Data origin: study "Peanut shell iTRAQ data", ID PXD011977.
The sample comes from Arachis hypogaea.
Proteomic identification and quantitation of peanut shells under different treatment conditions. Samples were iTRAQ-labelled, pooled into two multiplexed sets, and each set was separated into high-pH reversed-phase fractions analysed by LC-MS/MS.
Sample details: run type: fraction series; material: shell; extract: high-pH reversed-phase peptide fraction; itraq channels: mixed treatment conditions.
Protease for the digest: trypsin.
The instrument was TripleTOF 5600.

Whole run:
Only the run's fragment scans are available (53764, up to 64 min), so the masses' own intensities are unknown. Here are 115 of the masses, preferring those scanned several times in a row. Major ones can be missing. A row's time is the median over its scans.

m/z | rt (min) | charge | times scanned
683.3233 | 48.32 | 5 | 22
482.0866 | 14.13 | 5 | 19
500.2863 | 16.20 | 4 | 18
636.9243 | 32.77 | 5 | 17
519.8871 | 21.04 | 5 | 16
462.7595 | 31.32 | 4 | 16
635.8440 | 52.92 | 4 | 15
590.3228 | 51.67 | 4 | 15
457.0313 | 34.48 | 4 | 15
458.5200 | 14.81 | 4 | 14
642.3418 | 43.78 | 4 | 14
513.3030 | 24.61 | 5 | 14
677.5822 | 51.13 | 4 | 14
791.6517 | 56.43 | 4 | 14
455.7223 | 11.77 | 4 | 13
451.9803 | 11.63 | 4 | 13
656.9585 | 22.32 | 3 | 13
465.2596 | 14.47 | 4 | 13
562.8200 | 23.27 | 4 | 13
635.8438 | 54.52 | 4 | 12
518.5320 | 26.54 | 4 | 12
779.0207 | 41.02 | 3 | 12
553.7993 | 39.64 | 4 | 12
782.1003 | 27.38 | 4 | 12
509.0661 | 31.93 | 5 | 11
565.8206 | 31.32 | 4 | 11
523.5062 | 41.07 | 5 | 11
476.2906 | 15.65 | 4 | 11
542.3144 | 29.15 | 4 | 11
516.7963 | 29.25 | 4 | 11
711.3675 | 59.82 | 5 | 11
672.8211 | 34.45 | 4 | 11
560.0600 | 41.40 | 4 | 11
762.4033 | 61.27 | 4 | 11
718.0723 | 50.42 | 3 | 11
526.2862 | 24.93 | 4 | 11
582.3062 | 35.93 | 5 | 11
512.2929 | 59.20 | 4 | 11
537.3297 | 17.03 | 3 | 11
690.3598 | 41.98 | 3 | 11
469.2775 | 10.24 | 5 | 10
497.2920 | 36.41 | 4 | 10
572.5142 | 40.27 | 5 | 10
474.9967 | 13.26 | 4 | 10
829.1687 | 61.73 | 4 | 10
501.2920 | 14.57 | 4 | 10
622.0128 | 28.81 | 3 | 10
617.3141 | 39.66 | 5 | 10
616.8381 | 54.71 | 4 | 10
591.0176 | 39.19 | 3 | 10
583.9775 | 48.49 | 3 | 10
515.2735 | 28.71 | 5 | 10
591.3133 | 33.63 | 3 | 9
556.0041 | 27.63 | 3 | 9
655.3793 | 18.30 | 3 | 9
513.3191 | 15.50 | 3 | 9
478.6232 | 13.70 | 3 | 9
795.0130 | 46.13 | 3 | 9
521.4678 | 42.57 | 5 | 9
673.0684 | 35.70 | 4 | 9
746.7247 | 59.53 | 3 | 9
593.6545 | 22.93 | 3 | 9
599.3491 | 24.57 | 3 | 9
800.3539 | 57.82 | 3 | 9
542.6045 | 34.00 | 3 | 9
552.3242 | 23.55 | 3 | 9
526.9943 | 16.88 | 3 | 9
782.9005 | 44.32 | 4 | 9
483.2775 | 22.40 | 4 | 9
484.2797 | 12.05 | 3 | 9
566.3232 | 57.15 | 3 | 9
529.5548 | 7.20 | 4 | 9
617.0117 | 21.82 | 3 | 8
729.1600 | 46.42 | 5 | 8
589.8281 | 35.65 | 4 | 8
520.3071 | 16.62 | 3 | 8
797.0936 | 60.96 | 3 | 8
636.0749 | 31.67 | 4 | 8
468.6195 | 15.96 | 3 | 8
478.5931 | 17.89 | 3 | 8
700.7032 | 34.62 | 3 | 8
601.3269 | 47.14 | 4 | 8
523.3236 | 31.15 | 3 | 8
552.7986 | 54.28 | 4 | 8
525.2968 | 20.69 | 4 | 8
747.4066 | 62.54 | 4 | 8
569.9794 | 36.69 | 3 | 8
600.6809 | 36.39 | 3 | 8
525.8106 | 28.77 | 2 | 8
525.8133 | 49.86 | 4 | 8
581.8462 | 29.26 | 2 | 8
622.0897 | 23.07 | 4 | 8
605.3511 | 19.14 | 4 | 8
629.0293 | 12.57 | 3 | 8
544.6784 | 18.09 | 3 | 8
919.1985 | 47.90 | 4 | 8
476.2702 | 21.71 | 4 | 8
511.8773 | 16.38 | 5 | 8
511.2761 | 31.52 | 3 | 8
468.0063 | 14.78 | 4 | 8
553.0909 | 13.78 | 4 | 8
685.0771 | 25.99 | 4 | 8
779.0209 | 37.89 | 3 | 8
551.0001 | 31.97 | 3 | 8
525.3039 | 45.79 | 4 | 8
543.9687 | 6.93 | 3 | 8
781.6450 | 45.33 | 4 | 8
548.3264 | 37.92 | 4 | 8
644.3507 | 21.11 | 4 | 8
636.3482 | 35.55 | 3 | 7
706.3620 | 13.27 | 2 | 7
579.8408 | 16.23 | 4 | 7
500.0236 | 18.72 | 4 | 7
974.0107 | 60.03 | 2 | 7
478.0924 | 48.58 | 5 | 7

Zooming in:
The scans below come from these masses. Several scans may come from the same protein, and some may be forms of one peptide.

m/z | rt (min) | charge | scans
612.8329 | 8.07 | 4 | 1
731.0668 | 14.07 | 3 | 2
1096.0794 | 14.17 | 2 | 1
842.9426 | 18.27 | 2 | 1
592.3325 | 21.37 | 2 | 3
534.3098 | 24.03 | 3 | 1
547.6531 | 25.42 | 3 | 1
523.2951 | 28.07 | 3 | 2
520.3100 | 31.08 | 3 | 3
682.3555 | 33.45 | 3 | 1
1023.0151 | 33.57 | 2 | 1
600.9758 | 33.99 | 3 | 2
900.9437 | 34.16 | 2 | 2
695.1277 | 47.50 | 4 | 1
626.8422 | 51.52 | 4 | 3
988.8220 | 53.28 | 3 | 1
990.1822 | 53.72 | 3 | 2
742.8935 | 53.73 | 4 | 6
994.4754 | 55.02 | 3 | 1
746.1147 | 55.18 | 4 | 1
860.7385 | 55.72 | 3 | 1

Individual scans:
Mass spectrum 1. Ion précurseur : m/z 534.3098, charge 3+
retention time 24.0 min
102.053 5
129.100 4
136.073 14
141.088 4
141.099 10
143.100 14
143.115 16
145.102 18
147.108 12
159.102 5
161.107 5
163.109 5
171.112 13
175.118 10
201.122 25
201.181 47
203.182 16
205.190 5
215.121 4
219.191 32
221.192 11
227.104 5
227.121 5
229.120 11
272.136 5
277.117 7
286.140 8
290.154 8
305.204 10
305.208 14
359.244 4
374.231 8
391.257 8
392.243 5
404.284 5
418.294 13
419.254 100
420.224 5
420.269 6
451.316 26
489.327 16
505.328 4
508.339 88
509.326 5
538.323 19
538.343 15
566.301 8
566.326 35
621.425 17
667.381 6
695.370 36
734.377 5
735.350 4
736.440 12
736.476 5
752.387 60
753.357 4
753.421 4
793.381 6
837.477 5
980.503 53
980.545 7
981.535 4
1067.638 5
Peak assignments: 451.316: y1, 508.339: y2, 621.425: y3, 736.440: y4, 419.254: b1, 566.326: b2, 695.370: b3, 752.387: b4, 980.503: b6, 734.377: b4-H2O, 735.350: b4-NH3, 391.257: a1, 538.323: a2, 667.381: a3, 171.112: internal GL, 201.122: internal LD-CO, 229.120: internal LD, 277.117: internal FE, 286.140: internal GLD
Peptide call: [iTRAQ8plex]-NFEGLDLGK[iTRAQ8plex]
Confidence: 99%
Runners-up: none found
Protein: (S)-2-hydroxy-acid oxidase (Ahy_A07g036955, A0A445CHH2)

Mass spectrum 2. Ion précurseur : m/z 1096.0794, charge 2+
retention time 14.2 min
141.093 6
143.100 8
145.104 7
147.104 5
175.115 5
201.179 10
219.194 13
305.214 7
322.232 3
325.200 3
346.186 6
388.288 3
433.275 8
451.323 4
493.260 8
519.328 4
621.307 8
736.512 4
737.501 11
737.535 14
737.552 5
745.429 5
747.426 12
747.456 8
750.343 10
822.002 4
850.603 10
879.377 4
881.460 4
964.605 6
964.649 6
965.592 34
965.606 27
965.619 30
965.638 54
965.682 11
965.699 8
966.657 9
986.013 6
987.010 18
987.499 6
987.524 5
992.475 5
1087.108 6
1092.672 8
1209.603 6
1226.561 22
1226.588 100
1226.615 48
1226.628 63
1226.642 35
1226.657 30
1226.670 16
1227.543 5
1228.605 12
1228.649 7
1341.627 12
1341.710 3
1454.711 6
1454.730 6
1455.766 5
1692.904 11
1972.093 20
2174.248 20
Peak assignments: 346.186: y4, 493.260: y5, 621.307: y6, 750.343: y7, 992.475: y9, 1226.588: y11, 1341.627: y12, 1454.711: y13, 737.501: b1, 850.603: b2, 965.619: b3, 1087.108: prec-H2O 2+, 305.214: cleaved tag
Peptide call: [iTRAQ8plex]-K[iTRAQ8plex]LDPHIEEQFGGGR
Confidence: 99%
Runners-up: none found
Protein: a variant or close relative of 40S ribosomal protein S8 (Ahy_B01g052199, A0A445ANU2)

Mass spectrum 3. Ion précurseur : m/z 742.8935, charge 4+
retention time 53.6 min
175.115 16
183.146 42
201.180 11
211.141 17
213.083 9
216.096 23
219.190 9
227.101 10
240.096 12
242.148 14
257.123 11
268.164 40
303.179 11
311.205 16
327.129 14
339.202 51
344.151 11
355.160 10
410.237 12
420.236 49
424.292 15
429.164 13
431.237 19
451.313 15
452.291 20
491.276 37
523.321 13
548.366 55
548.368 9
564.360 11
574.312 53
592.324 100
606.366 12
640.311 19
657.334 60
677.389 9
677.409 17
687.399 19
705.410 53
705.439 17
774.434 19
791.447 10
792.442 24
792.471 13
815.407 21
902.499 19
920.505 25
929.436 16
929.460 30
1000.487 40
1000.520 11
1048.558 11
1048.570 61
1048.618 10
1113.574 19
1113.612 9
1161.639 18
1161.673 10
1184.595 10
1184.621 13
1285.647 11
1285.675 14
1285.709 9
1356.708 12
Peak assignments: 175.115: y1, 303.179: y2, 431.237: y3, 657.334: y5, 815.407: y7, 929.436: y8, 1000.487: y9, 1113.574: y10, 1184.595: y11, 1285.647: y12, 1356.708: y13, 420.236: b1, 491.276: b2, 592.324: b3, 705.410: b4, 792.442: b5, 920.505: b6, 1048.558: b7, 1161.639: b8, 640.311: y5-NH3, 574.312: b3-H2O, 687.399: b4-H2O, 774.434: b5-H2O, 902.499: b6-H2O, 227.101: internal PE, 242.148: internal QI, 257.123: internal QQ, 268.164: internal PIG, 339.202: internal QIP, 355.160: internal PEQ, 452.291: internal QIPI, 523.321: internal PIGALA
Peptide call: [iTRAQ8plex]-DATISQQIPIGALATALANASPEQQR
Confidence: 99%
Runners-up: none found
Protein: Polyadenylate-binding protein (Ahy_B10g103251, A0A444X3D0)

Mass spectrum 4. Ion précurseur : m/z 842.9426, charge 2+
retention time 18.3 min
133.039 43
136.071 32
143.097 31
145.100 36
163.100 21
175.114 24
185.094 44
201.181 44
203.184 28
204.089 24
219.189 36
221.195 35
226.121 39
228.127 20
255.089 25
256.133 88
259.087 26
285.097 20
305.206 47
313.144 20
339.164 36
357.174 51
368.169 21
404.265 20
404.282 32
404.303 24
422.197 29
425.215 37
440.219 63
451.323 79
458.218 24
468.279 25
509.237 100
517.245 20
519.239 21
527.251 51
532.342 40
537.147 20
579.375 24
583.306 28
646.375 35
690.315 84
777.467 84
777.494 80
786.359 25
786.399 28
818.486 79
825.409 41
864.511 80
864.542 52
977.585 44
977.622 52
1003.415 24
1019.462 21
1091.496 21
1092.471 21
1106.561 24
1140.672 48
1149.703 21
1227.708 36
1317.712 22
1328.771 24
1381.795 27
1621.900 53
Peak assignments: 451.323: y1, 579.375: y2, 777.467: y4, 864.511: y5, 977.585: y6, 1140.672: y7, 1227.708: y8, 185.094: b2, 256.133: b3, 357.174: b4, 458.218: b5, 339.164: b4-H2O, 440.219: b5-H2O, 527.251: b6-H2O, 690.315: b7-H2O
Peptide call: [Acetyl]-AAATTSYLSPTQK[iTRAQ8plex]
Confidence: 99%
Runners-up: none found
Protein: Transmembrane and coiled-coil domain-containing protein (Ahy_B05g079248, A0A444Z9H2)

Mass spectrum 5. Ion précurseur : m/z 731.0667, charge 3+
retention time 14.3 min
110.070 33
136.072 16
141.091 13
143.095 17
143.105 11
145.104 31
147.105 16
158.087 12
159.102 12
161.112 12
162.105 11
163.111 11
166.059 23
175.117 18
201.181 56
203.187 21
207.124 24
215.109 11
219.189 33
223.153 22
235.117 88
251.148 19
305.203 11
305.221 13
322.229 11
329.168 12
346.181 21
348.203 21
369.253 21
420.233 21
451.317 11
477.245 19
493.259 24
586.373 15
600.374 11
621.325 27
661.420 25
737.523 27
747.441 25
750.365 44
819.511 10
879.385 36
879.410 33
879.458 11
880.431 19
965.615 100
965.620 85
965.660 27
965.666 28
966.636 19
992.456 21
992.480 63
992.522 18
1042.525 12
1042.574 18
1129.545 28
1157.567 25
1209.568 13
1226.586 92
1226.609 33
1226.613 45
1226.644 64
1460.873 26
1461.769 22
Same neutral mass as scan 2, at another charge and at about the same time. Shared peaks include that scan's b3, y4, y5, y9 and y11.
Peak assignments: 175.117: y1, 346.181: y4, 493.259: y5, 750.365: y7, 879.385: y8, 992.480: y9, 1129.545: y10, 1226.586: y11, 737.523: b1, 965.620: b3, 600.374: b5 2+, 1209.568: y11-NH3, 348.203: internal PHI, 477.245: internal PHIE, 110.070: H immonium
Peptide call: [iTRAQ8plex]-K[iTRAQ8plex]LDPHIEEQFGGGR
Confidence: 99%
Runners-up: none found
Protein: a variant or close relative of 40S ribosomal protein S8 (Ahy_B01g052199, A0A445ANU2)

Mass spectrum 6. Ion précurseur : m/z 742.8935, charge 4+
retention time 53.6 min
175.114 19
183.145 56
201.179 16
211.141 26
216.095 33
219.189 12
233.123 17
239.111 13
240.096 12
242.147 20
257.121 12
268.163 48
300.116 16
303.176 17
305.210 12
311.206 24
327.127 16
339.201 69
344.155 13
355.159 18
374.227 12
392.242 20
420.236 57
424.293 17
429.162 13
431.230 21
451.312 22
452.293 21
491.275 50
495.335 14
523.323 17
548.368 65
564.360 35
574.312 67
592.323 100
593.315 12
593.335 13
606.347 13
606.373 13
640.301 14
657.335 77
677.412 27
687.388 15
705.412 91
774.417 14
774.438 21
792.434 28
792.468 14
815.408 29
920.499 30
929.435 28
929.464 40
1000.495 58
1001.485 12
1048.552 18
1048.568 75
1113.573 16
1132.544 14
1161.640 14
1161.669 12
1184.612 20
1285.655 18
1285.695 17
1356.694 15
The same precursor as scan 3 and at about the same time. The peaks in common include that scan's y5, y7, y8, y9, y10, y11, y12 and y13.
Peak assignments: 303.176: y2, 431.230: y3, 657.335: y5, 815.408: y7, 929.435: y8, 1000.495: y9, 1113.573: y10, 1184.612: y11, 1285.655: y12, 1356.694: y13, 420.236: b1, 491.275: b2, 592.323: b3, 705.412: b4, 792.434: b5, 920.499: b6, 1048.552: b7, 1161.640: b8, 640.301: y5-NH3, 574.312: b3-H2O, 687.388: b4-H2O, 774.438: b5-H2O, 392.242: a1, 677.412: a4, 268.163: internal PIG, 339.201: internal QIP, 344.155: internal SQQ, 355.159: internal PEQ, 523.323: internal PIGALA, 305.210: cleaved tag
Peptide call: [iTRAQ8plex]-DATISQQIPIGALATALANASPEQQR
Confidence: 99%
Runners-up: none found
Protein: Polyadenylate-binding protein (Ahy_B10g103251, A0A444X3D0)

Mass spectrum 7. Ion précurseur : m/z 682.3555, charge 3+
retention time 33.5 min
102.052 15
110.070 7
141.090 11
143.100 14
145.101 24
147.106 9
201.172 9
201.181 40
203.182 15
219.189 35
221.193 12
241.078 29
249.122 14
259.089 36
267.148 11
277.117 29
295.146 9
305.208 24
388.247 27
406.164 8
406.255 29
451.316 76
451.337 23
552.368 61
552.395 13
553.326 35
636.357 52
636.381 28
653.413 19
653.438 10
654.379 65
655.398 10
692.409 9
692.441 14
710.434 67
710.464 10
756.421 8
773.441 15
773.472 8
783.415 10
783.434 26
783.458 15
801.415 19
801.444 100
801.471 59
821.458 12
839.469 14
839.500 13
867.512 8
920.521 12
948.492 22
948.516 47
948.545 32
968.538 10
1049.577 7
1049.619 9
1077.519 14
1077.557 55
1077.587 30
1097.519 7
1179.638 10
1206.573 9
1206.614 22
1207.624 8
Peak assignments: 451.316: y1, 552.368: y2, 653.413: y3, 710.434: y4, 839.469: y5, 968.538: y6, 406.255: b1, 553.326: b2, 654.379: b3, 801.444: b4, 948.516: b5, 1077.557: b6, 1206.614: b7, 636.381: y3-NH3, 821.458: y5-H2O, 636.357: b3-H2O, 783.434: b4-H2O, 920.521: a5, 249.122: internal FT, 267.148: internal FF-CO, 277.117: internal FE, 295.146: internal FF, 406.164: internal FEE, 1207.624: b7 iso1
Peptide call: [iTRAQ8plex]-TFTFFEEEGTTK[iTRAQ8plex]
Confidence: 99%
Runners-up: none found
Protein: NAP1-related protein (Ahy_B04g073274, A0A444ZQ09)

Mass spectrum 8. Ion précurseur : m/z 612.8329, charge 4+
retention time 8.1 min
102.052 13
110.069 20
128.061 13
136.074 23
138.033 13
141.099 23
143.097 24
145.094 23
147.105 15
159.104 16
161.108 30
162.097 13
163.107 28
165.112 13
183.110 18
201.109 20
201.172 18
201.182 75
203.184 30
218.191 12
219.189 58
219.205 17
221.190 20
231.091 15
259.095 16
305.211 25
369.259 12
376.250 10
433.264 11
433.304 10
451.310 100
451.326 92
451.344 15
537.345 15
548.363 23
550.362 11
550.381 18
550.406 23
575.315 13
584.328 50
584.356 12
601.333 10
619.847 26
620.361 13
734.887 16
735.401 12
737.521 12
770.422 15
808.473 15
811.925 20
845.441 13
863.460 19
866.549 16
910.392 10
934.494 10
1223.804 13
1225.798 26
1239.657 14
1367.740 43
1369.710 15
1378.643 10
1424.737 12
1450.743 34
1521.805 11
Peak assignments: 451.326: y1, 550.381: y2, 808.473: y4, 737.521: b1, 369.259: b1 2+, 866.549: b2, 584.328: b5 2+, 619.847: b6 2+, 1367.740: b7, 734.887: b8 2+, 770.422: b9 2+, 575.315: b5-H2O 2+, 1450.743: b8-H2O, 1521.805: b9-H2O, 811.925: b10-H2O 2+, 305.211: cleaved tag
Peptide call: [iTRAQ8plex]-K[iTRAQ8plex]EGEDAETATEEVK[iTRAQ8plex]
Confidence: 99%
Runners-up: none found
Protein: 40S ribosomal protein S8 (Ahy_B01g052199, A0A445ANU2)

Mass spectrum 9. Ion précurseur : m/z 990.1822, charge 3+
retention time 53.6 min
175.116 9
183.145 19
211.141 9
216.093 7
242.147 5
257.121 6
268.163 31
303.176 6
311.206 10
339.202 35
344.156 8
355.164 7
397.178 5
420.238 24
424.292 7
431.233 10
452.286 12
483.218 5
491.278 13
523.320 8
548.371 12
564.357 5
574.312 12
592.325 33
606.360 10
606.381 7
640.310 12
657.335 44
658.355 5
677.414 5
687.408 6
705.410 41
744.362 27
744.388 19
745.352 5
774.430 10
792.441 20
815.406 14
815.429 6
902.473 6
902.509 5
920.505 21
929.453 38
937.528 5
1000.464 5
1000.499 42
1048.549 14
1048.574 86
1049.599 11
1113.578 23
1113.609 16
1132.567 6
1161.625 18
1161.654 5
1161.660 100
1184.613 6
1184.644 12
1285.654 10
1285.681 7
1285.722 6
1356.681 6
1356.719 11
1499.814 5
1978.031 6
The same neutral mass as scan 3, at another charge and at about the same time. Recurring here: that scan's y5, y7, y8, y9, y10, y11, y12 and y13.
Peak assignments: 175.116: y1, 303.176: y2, 431.233: y3, 657.335: y5, 744.362: y6, 815.406: y7, 929.453: y8, 1000.464: y9, 1113.578: y10, 1184.613: y11, 1285.654: y12, 1356.681: y13, 420.238: b1, 491.278: b2, 592.325: b3, 705.410: b4, 792.441: b5, 920.505: b6, 1048.549: b7, 1161.654: b8, 1499.814: b12, 640.310: y5-NH3, 574.312: b3-H2O, 687.408: b4-H2O, 774.430: b5-H2O, 902.473: b6-H2O, 677.414: a4, 268.163: internal PIG, 339.202: internal QIP, 344.156: internal SQQ, 355.164: internal PEQ, 452.286: internal QIPI, 483.218: internal PEQQ
Peptide call: [iTRAQ8plex]-DATISQQIPIGALATALANASPEQQR
Confidence: 99%
Runners-up: none found
Protein: Polyadenylate-binding protein (Ahy_B10g103251, A0A444X3D0)

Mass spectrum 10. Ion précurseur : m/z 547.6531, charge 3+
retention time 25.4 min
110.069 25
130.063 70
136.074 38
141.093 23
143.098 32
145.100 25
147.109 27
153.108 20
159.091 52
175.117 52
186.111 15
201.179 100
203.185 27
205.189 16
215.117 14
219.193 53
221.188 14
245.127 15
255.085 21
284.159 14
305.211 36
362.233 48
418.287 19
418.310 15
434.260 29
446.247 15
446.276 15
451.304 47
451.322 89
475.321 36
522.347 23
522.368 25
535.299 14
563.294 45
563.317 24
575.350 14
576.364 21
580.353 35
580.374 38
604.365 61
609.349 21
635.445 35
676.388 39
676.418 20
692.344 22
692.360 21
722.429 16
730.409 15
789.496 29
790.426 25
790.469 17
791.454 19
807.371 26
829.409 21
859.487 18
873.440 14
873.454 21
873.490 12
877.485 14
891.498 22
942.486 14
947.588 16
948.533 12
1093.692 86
Peak assignments: 451.322: y1, 580.353: y2, 362.233: b1, 475.321: b2, 604.365: b3, 790.426: b4, 877.485: b5, 948.533: b6, 676.418: y3-NH3, 576.364: a3, 159.091: W immonium
Peptide call: [iTRAQ8plex]-GLEWSAIEK[iTRAQ8plex]
Confidence: 99%
Runners-up: none found
Protein: DUF7906 domain-containing protein (Ahy_A10g047717, A0A445B386)

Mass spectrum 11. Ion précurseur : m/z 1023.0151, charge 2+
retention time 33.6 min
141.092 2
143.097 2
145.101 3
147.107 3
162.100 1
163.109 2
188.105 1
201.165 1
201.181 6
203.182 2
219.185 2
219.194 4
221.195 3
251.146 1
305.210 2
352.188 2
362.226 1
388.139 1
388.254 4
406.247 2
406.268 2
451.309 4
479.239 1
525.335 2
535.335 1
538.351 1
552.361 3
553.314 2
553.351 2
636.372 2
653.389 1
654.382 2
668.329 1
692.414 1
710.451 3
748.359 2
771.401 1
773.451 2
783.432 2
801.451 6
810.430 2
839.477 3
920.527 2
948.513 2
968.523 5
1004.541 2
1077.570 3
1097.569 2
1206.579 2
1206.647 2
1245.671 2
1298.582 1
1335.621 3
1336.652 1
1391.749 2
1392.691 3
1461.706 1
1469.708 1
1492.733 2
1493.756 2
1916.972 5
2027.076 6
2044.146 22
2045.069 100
The same neutral mass as scan 7, in a different charge state and at about the same time. The peaks in common include scan 7's b3, b4, b5, b6, y2, y5 and y6.
Peak assignments: 552.361: y2, 839.477: y5, 968.523: y6, 1097.569: y7, 1492.733: y10, 406.268: b1, 654.382: b3, 801.451: b4, 948.513: b5, 1077.570: b6, 1206.579: b7, 1335.621: b8, 535.335: y2-NH3, 692.414: y4-H2O, 636.372: b3-H2O, 783.432: b4-H2O, 525.335: a2, 773.451: a4, 2045.069: prec
Peptide call: [iTRAQ8plex]-TFTFFEEEGTTK[iTRAQ8plex]
Confidence: 99%
Runners-up: none found
Protein: NAP1-related protein (Ahy_B04g073274, A0A444ZQ09)

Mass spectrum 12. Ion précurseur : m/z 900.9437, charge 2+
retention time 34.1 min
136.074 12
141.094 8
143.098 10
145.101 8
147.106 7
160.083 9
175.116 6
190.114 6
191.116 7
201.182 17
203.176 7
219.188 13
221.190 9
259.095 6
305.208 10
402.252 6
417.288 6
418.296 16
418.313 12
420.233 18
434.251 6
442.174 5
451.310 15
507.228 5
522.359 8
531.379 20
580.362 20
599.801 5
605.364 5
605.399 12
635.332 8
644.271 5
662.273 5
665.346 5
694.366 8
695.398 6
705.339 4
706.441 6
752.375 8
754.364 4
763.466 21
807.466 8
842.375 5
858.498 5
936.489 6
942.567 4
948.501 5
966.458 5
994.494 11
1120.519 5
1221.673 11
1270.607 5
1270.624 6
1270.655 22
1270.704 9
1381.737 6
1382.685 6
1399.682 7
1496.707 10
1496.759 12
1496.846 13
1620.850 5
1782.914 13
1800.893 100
Peak assignments: 175.116: y1, 402.252: y4, 694.366: y6, 936.489: y8, 420.233: b1, 752.375: b4, 994.494: b6, 1270.624: b8, 1399.682: b9, 136.074: Y immonium
Peptide call: [iTRAQ8plex]-DNMSLELYELGGR
Confidence: 90%
Runners-up: none found
Protein: Glucose-6-phosphate 1-dehydrogenase (Ahy_A06g027291, A0A445CN56)

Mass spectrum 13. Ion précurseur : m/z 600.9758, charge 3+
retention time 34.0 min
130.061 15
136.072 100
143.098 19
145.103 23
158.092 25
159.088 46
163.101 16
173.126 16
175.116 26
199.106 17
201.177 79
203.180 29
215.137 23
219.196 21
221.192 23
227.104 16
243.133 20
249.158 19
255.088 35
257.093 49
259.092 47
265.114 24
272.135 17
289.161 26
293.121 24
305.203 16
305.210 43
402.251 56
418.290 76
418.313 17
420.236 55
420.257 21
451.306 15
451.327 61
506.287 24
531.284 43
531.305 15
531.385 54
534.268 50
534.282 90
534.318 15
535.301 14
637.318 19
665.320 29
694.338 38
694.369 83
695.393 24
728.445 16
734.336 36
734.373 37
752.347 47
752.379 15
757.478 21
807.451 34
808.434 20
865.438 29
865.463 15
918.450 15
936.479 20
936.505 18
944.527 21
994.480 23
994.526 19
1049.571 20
Same neutral mass as scan 12, at another charge and at about the same time. The peaks in common include that scan's b1, b6, y1, y4 and y8.
Peak assignments: 175.116: y1, 289.161: y3, 402.251: y4, 531.284: y5, 694.338: y6, 807.451: y7, 936.479: y8, 1049.571: y9, 420.236: b1, 534.282: b2, 665.320: b3, 752.347: b4, 865.438: b5, 994.480: b6, 158.092: y1-NH3, 272.135: y3-NH3, 918.450: y8-H2O, 734.336: b4-H2O, 506.287: a2, 637.318: a3, 305.210: cleaved tag
Peptide call: [iTRAQ8plex]-DNMSLELYELGGR
Confidence: 99%
Runners-up: none found
Protein: Glucose-6-phosphate 1-dehydrogenase (Ahy_A06g027291, A0A445CN56)

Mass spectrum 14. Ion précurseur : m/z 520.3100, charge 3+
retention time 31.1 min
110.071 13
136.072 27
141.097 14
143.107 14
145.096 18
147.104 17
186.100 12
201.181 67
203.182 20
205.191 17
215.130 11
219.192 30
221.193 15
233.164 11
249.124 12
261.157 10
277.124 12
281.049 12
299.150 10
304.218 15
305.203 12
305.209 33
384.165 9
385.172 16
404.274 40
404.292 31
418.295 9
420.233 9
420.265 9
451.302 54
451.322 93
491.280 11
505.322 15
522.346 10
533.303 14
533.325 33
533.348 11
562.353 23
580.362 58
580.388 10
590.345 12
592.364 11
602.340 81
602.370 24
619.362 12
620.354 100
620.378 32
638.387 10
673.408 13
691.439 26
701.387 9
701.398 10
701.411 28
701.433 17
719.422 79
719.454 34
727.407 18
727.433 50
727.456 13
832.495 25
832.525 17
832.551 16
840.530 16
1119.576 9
Peak assignments: 451.322: y1, 580.362: y2, 727.433: y3, 840.530: y4, 404.274: b1, 533.325: b2, 620.354: b3, 719.422: b4, 832.495: b5, 562.353: y2-H2O, 602.340: b3-H2O, 701.411: b4-H2O, 505.322: a2, 592.364: a3
Peptide call: [iTRAQ8plex]-VESVLFEK[iTRAQ8plex]
Confidence: 99%
Runners-up: none found
Protein: Transcription elongation factor (Ahy_A10g048876, A0A445B626)

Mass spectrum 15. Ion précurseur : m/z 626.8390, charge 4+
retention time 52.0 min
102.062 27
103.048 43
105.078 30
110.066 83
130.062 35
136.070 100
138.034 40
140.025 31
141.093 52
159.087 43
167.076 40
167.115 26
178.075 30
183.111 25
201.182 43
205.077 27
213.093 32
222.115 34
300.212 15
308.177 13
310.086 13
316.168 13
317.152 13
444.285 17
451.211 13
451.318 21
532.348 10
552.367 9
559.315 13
Peak assignments: no ion series assigned
Peptide call: no confident match

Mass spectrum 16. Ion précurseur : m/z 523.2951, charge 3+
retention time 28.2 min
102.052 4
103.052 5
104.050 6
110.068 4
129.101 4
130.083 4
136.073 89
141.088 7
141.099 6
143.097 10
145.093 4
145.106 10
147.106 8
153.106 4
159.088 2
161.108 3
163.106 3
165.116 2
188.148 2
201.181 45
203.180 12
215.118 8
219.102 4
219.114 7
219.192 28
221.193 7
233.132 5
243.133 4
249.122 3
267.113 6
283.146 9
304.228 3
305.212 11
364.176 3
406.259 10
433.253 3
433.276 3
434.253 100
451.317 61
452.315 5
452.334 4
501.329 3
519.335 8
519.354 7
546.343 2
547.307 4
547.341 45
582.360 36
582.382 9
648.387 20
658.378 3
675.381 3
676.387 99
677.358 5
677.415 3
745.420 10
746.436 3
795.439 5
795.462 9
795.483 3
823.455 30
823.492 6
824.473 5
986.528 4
Peak assignments: 451.317: y1, 582.360: y2, 745.420: y3, 434.253: b1, 547.341: b2, 676.387: b3, 823.455: b4, 986.528: b5, 658.378: b3-H2O, 406.259: a1, 519.335: a2, 648.387: a3, 795.462: a4, 243.133: internal LE, 104.050: M immonium, 136.073: Y immonium, 305.212: cleaved tag
Peptide call: [iTRAQ8plex]-ELEFYMK[iTRAQ8plex]
Confidence: 99%
Runners-up: none found
Protein: 40S ribosomal protein S8 (Ahy_B01g052199, A0A445ANU2)

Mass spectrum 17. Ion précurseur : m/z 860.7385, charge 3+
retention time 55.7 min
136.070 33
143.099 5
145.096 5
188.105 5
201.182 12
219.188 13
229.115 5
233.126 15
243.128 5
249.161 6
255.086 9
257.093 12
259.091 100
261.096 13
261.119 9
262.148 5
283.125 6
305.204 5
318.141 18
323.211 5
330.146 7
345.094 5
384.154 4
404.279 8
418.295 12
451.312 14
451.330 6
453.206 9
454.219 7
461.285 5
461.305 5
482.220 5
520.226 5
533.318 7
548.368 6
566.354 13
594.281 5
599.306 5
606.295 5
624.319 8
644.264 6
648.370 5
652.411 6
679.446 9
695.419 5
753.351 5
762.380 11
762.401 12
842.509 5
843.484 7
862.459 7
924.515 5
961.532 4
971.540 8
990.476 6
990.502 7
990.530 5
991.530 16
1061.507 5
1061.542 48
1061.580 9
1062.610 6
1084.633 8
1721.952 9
Peak assignments: no ion series assigned
Peptide call: no peptide assigned

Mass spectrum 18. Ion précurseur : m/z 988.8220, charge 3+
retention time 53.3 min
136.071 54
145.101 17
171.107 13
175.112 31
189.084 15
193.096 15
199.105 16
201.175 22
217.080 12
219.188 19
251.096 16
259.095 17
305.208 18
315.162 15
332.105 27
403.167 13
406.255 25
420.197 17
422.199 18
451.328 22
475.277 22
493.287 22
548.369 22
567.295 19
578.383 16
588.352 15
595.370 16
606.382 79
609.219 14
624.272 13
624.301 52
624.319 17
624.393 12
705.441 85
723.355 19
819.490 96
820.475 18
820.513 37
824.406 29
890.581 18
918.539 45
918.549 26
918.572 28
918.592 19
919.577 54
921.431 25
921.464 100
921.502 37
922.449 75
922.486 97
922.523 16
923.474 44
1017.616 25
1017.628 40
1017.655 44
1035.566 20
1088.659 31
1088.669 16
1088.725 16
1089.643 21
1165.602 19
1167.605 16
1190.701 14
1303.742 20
Peak assignments: 420.197: y3, 624.301: y5, 723.355: y6, 824.406: y7, 921.464: y8, 1165.602: y10, 406.255: b1, 493.287: b2, 606.382: b3, 705.441: b4, 819.490: b5, 475.277: b2-H2O, 578.383: a3, 332.105: internal SED
Peptide call: [iTRAQ8plex]-TSLVNSIATGGYSEDMIPTVGFNMR
Confidence: 90%
Runners-up: none found
Protein: ADP-ribosylation factor-like protein 8B (Ahy_A07g032198, A0A445C6B9)

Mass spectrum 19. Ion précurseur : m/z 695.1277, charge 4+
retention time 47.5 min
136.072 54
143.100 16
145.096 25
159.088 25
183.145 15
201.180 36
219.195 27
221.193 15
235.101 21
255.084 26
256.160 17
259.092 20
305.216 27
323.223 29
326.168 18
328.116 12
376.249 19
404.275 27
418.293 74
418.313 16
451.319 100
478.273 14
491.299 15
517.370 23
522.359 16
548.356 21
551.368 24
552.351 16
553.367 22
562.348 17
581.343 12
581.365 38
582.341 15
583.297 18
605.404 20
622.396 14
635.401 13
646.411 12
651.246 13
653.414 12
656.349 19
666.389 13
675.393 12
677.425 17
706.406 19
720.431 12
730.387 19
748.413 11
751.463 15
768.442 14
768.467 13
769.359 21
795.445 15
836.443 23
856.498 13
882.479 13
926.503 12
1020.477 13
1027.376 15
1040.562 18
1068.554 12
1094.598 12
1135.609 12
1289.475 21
Peak assignments: no ion series assigned
Peptide call: none found

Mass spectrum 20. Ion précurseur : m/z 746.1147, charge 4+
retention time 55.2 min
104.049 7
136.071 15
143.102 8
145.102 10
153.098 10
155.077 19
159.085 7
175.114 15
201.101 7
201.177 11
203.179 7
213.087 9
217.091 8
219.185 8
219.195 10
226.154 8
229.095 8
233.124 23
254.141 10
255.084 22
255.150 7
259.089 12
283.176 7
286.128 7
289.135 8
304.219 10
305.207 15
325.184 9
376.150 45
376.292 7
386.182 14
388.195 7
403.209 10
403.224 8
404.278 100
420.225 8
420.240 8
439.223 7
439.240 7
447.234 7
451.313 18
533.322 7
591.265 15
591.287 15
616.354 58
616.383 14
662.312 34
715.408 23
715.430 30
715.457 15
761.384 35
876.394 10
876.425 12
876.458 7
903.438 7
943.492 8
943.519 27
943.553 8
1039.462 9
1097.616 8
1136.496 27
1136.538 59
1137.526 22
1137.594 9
Peak assignments: 403.209: y3, 591.265: y5, 662.312: y6, 761.384: y7, 876.394: y8, 1039.462: y9, 1136.538: y10, 404.278: b1, 616.354: b3, 715.430: b4, 943.519: b6, 1097.616: b8, 289.135: y2-NH3, 386.182: y3-NH3, 376.292: a1, 213.087: internal PD, 325.184: internal PGVA, 376.150: internal PYD
Peptide call: [iTRAQ8plex]-VPDVPMPGVAGGMFSVPYDVAGMPMR
Confidence: 90%
Runners-up: none found
Protein: Polyadenylate-binding protein (Ahy_B10g103251, A0A444X3D0)

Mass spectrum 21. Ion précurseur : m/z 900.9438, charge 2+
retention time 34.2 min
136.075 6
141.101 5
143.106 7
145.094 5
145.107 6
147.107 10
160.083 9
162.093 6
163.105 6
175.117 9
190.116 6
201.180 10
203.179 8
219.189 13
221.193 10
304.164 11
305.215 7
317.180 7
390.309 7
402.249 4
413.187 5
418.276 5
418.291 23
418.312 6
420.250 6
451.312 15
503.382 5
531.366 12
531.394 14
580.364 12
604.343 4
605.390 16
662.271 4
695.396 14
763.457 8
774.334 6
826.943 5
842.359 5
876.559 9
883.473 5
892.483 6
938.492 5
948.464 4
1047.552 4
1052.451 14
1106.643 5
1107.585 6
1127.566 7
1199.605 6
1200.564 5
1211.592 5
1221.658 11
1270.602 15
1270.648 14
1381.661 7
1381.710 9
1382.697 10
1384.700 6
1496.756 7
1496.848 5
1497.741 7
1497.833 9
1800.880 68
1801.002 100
The same precursor as scan 12 and at about the same time. Recurring here: scan 12's b8, y1 and y4.
Peak assignments: 175.117: y1, 402.249: y4, 1381.661: y12, 420.250: b1, 1107.585: b7, 1270.648: b8, 136.075: Y immonium, 305.215: cleaved tag
Peptide call: [iTRAQ8plex]-DNMSLELYELGGR
Confidence: 90%
Runners-up: none found
Protein: Glucose-6-phosphate 1-dehydrogenase (Ahy_A06g027291, A0A445CN56)

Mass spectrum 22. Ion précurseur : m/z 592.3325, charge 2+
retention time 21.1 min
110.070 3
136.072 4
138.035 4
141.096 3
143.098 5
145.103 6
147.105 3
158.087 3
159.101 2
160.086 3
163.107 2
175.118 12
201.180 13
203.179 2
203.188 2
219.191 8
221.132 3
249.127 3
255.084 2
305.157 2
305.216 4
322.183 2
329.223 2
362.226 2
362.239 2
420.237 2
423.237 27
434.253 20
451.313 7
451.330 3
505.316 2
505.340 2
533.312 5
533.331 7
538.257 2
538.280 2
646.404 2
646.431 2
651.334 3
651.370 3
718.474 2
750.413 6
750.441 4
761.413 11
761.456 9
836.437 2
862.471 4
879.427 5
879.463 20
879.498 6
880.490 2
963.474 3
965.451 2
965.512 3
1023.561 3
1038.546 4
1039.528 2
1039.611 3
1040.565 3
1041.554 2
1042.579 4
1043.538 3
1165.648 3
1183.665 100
Peak assignments: 175.118: y1, 322.183: y2, 423.237: y3, 538.257: y4, 651.334: y5, 750.413: y6, 434.253: b1, 533.331: b2, 646.404: b3, 862.471: b5, 305.157: y2-NH3, 505.316: a2
Peptide call: [iTRAQ8plex]-EVLDTFR
Confidence: 99%
Runners-up: none found
Protein: phosphoenolpyruvate carboxylase (Ahy_A09g041379, A0A445BCL2)

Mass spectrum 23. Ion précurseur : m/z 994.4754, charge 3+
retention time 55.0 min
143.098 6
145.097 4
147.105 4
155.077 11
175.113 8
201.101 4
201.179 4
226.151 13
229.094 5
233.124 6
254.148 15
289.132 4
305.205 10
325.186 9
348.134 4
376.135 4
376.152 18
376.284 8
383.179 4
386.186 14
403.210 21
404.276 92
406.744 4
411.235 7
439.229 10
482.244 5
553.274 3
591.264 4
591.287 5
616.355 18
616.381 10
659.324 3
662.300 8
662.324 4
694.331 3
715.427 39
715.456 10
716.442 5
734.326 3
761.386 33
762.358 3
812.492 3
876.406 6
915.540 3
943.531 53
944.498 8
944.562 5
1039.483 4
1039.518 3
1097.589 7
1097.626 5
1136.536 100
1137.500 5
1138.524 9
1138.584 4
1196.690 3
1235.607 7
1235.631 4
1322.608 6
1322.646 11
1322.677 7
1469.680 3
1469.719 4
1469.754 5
The same neutral mass as scan 20, in a different charge state and at about the same time. The peaks in common include scan 20's b6, y3, y5, y6, y7, y8, y9 and y10.
Peak assignments: 403.210: y3, 591.264: y5, 662.300: y6, 761.386: y7, 876.406: y8, 1039.483: y9, 1136.536: y10, 1235.607: y11, 1322.608: y12, 1469.680: y13, 404.276: b1, 616.355: b3, 715.427: b4, 812.492: b5, 943.531: b6, 1097.589: b8, 289.132: y2-NH3, 386.186: y3-NH3, 376.284: a1, 254.148: internal PGV, 325.186: internal PGVA, 376.152: internal PYD, 439.229: internal PGVAGG, 482.244: internal PMPGV, 553.274: internal PMPGVA
Peptide call: [iTRAQ8plex]-VPDVPMPGVAGGMFSVPYDVAGMPMR
Confidence: 99%
Runners-up: none found
Protein: Polyadenylate-binding protein (Ahy_B10g103251, A0A444X3D0)

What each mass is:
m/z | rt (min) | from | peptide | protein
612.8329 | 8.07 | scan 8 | [iTRAQ8plex]-K[iTRAQ8plex]EGEDAETATEEVK[iTRAQ8plex] | 40S ribosomal protein S8 (A0A445ANU2)
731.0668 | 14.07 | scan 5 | [iTRAQ8plex]-K[iTRAQ8plex]LDPHIEEQFGGGR | a variant or close relative of 40S ribosomal protein S8 (A0A445ANU2)
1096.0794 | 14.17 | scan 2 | [iTRAQ8plex]-K[iTRAQ8plex]LDPHIEEQFGGGR | a variant or close relative of 40S ribosomal protein S8 (A0A445ANU2)
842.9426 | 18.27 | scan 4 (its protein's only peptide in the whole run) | [Acetyl]-AAATTSYLSPTQK[iTRAQ8plex] | Transmembrane and coiled-coil domain-containing protein (A0A444Z9H2) (rests on one peptide)
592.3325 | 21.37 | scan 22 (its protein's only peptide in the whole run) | [iTRAQ8plex]-EVLDTFR | phosphoenolpyruvate carboxylase (A0A445BCL2) (rests on one peptide)
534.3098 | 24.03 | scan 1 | [iTRAQ8plex]-NFEGLDLGK[iTRAQ8plex] | (S)-2-hydroxy-acid oxidase (A0A445CHH2)
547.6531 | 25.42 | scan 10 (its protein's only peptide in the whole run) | [iTRAQ8plex]-GLEWSAIEK[iTRAQ8plex] | DUF7906 domain-containing protein (A0A445B386) (rests on one peptide)
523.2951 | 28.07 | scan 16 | [iTRAQ8plex]-ELEFYMK[iTRAQ8plex] | 40S ribosomal protein S8 (A0A445ANU2)
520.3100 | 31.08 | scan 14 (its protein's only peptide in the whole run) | [iTRAQ8plex]-VESVLFEK[iTRAQ8plex] | Transcription elongation factor (A0A445B626) (rests on one peptide)
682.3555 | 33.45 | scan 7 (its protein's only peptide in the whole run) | [iTRAQ8plex]-TFTFFEEEGTTK[iTRAQ8plex] | NAP1-related protein (A0A444ZQ09) (rests on one peptide)
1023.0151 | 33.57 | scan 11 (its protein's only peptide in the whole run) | [iTRAQ8plex]-TFTFFEEEGTTK[iTRAQ8plex] | NAP1-related protein (A0A444ZQ09) (rests on one peptide)
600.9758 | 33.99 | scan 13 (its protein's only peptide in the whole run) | [iTRAQ8plex]-DNMSLELYELGGR | Glucose-6-phosphate 1-dehydrogenase (A0A445CN56) (rests on one peptide)
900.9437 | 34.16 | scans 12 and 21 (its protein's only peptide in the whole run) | [iTRAQ8plex]-DNMSLELYELGGR | Glucose-6-phosphate 1-dehydrogenase (A0A445CN56) (rests on one peptide)
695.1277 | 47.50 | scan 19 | unlabelled | -
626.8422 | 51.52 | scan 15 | unlabelled | -
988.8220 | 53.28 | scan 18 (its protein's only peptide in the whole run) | [iTRAQ8plex]-TSLVNSIATGGYSEDMIPTVGFNMR | ADP-ribosylation factor-like protein 8B (A0A445C6B9) (rests on one peptide)
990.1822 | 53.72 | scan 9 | [iTRAQ8plex]-DATISQQIPIGALATALANASPEQQR | Polyadenylate-binding protein (A0A444X3D0)
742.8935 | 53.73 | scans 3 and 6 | [iTRAQ8plex]-DATISQQIPIGALATALANASPEQQR | Polyadenylate-binding protein (A0A444X3D0)
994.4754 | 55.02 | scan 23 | [iTRAQ8plex]-VPDVPMPGVAGGMFSVPYDVAGMPMR | Polyadenylate-binding protein (A0A444X3D0)
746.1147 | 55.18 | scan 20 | [iTRAQ8plex]-VPDVPMPGVAGGMFSVPYDVAGMPMR | Polyadenylate-binding protein (A0A444X3D0)
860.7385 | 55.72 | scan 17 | unlabelled | -

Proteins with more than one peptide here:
- Scans 2, 5, 8 and 16: 3 peptides of 40S ribosomal protein S8 (Ahy_B01g052199, A0A445ANU2) or of its close relatives.
- Scans 3, 6, 9, 20 and 23: 2 peptides of Polyadenylate-binding protein (Ahy_B10g103251, A0A444X3D0). These scans cover residues 519-570 of its 652 residues.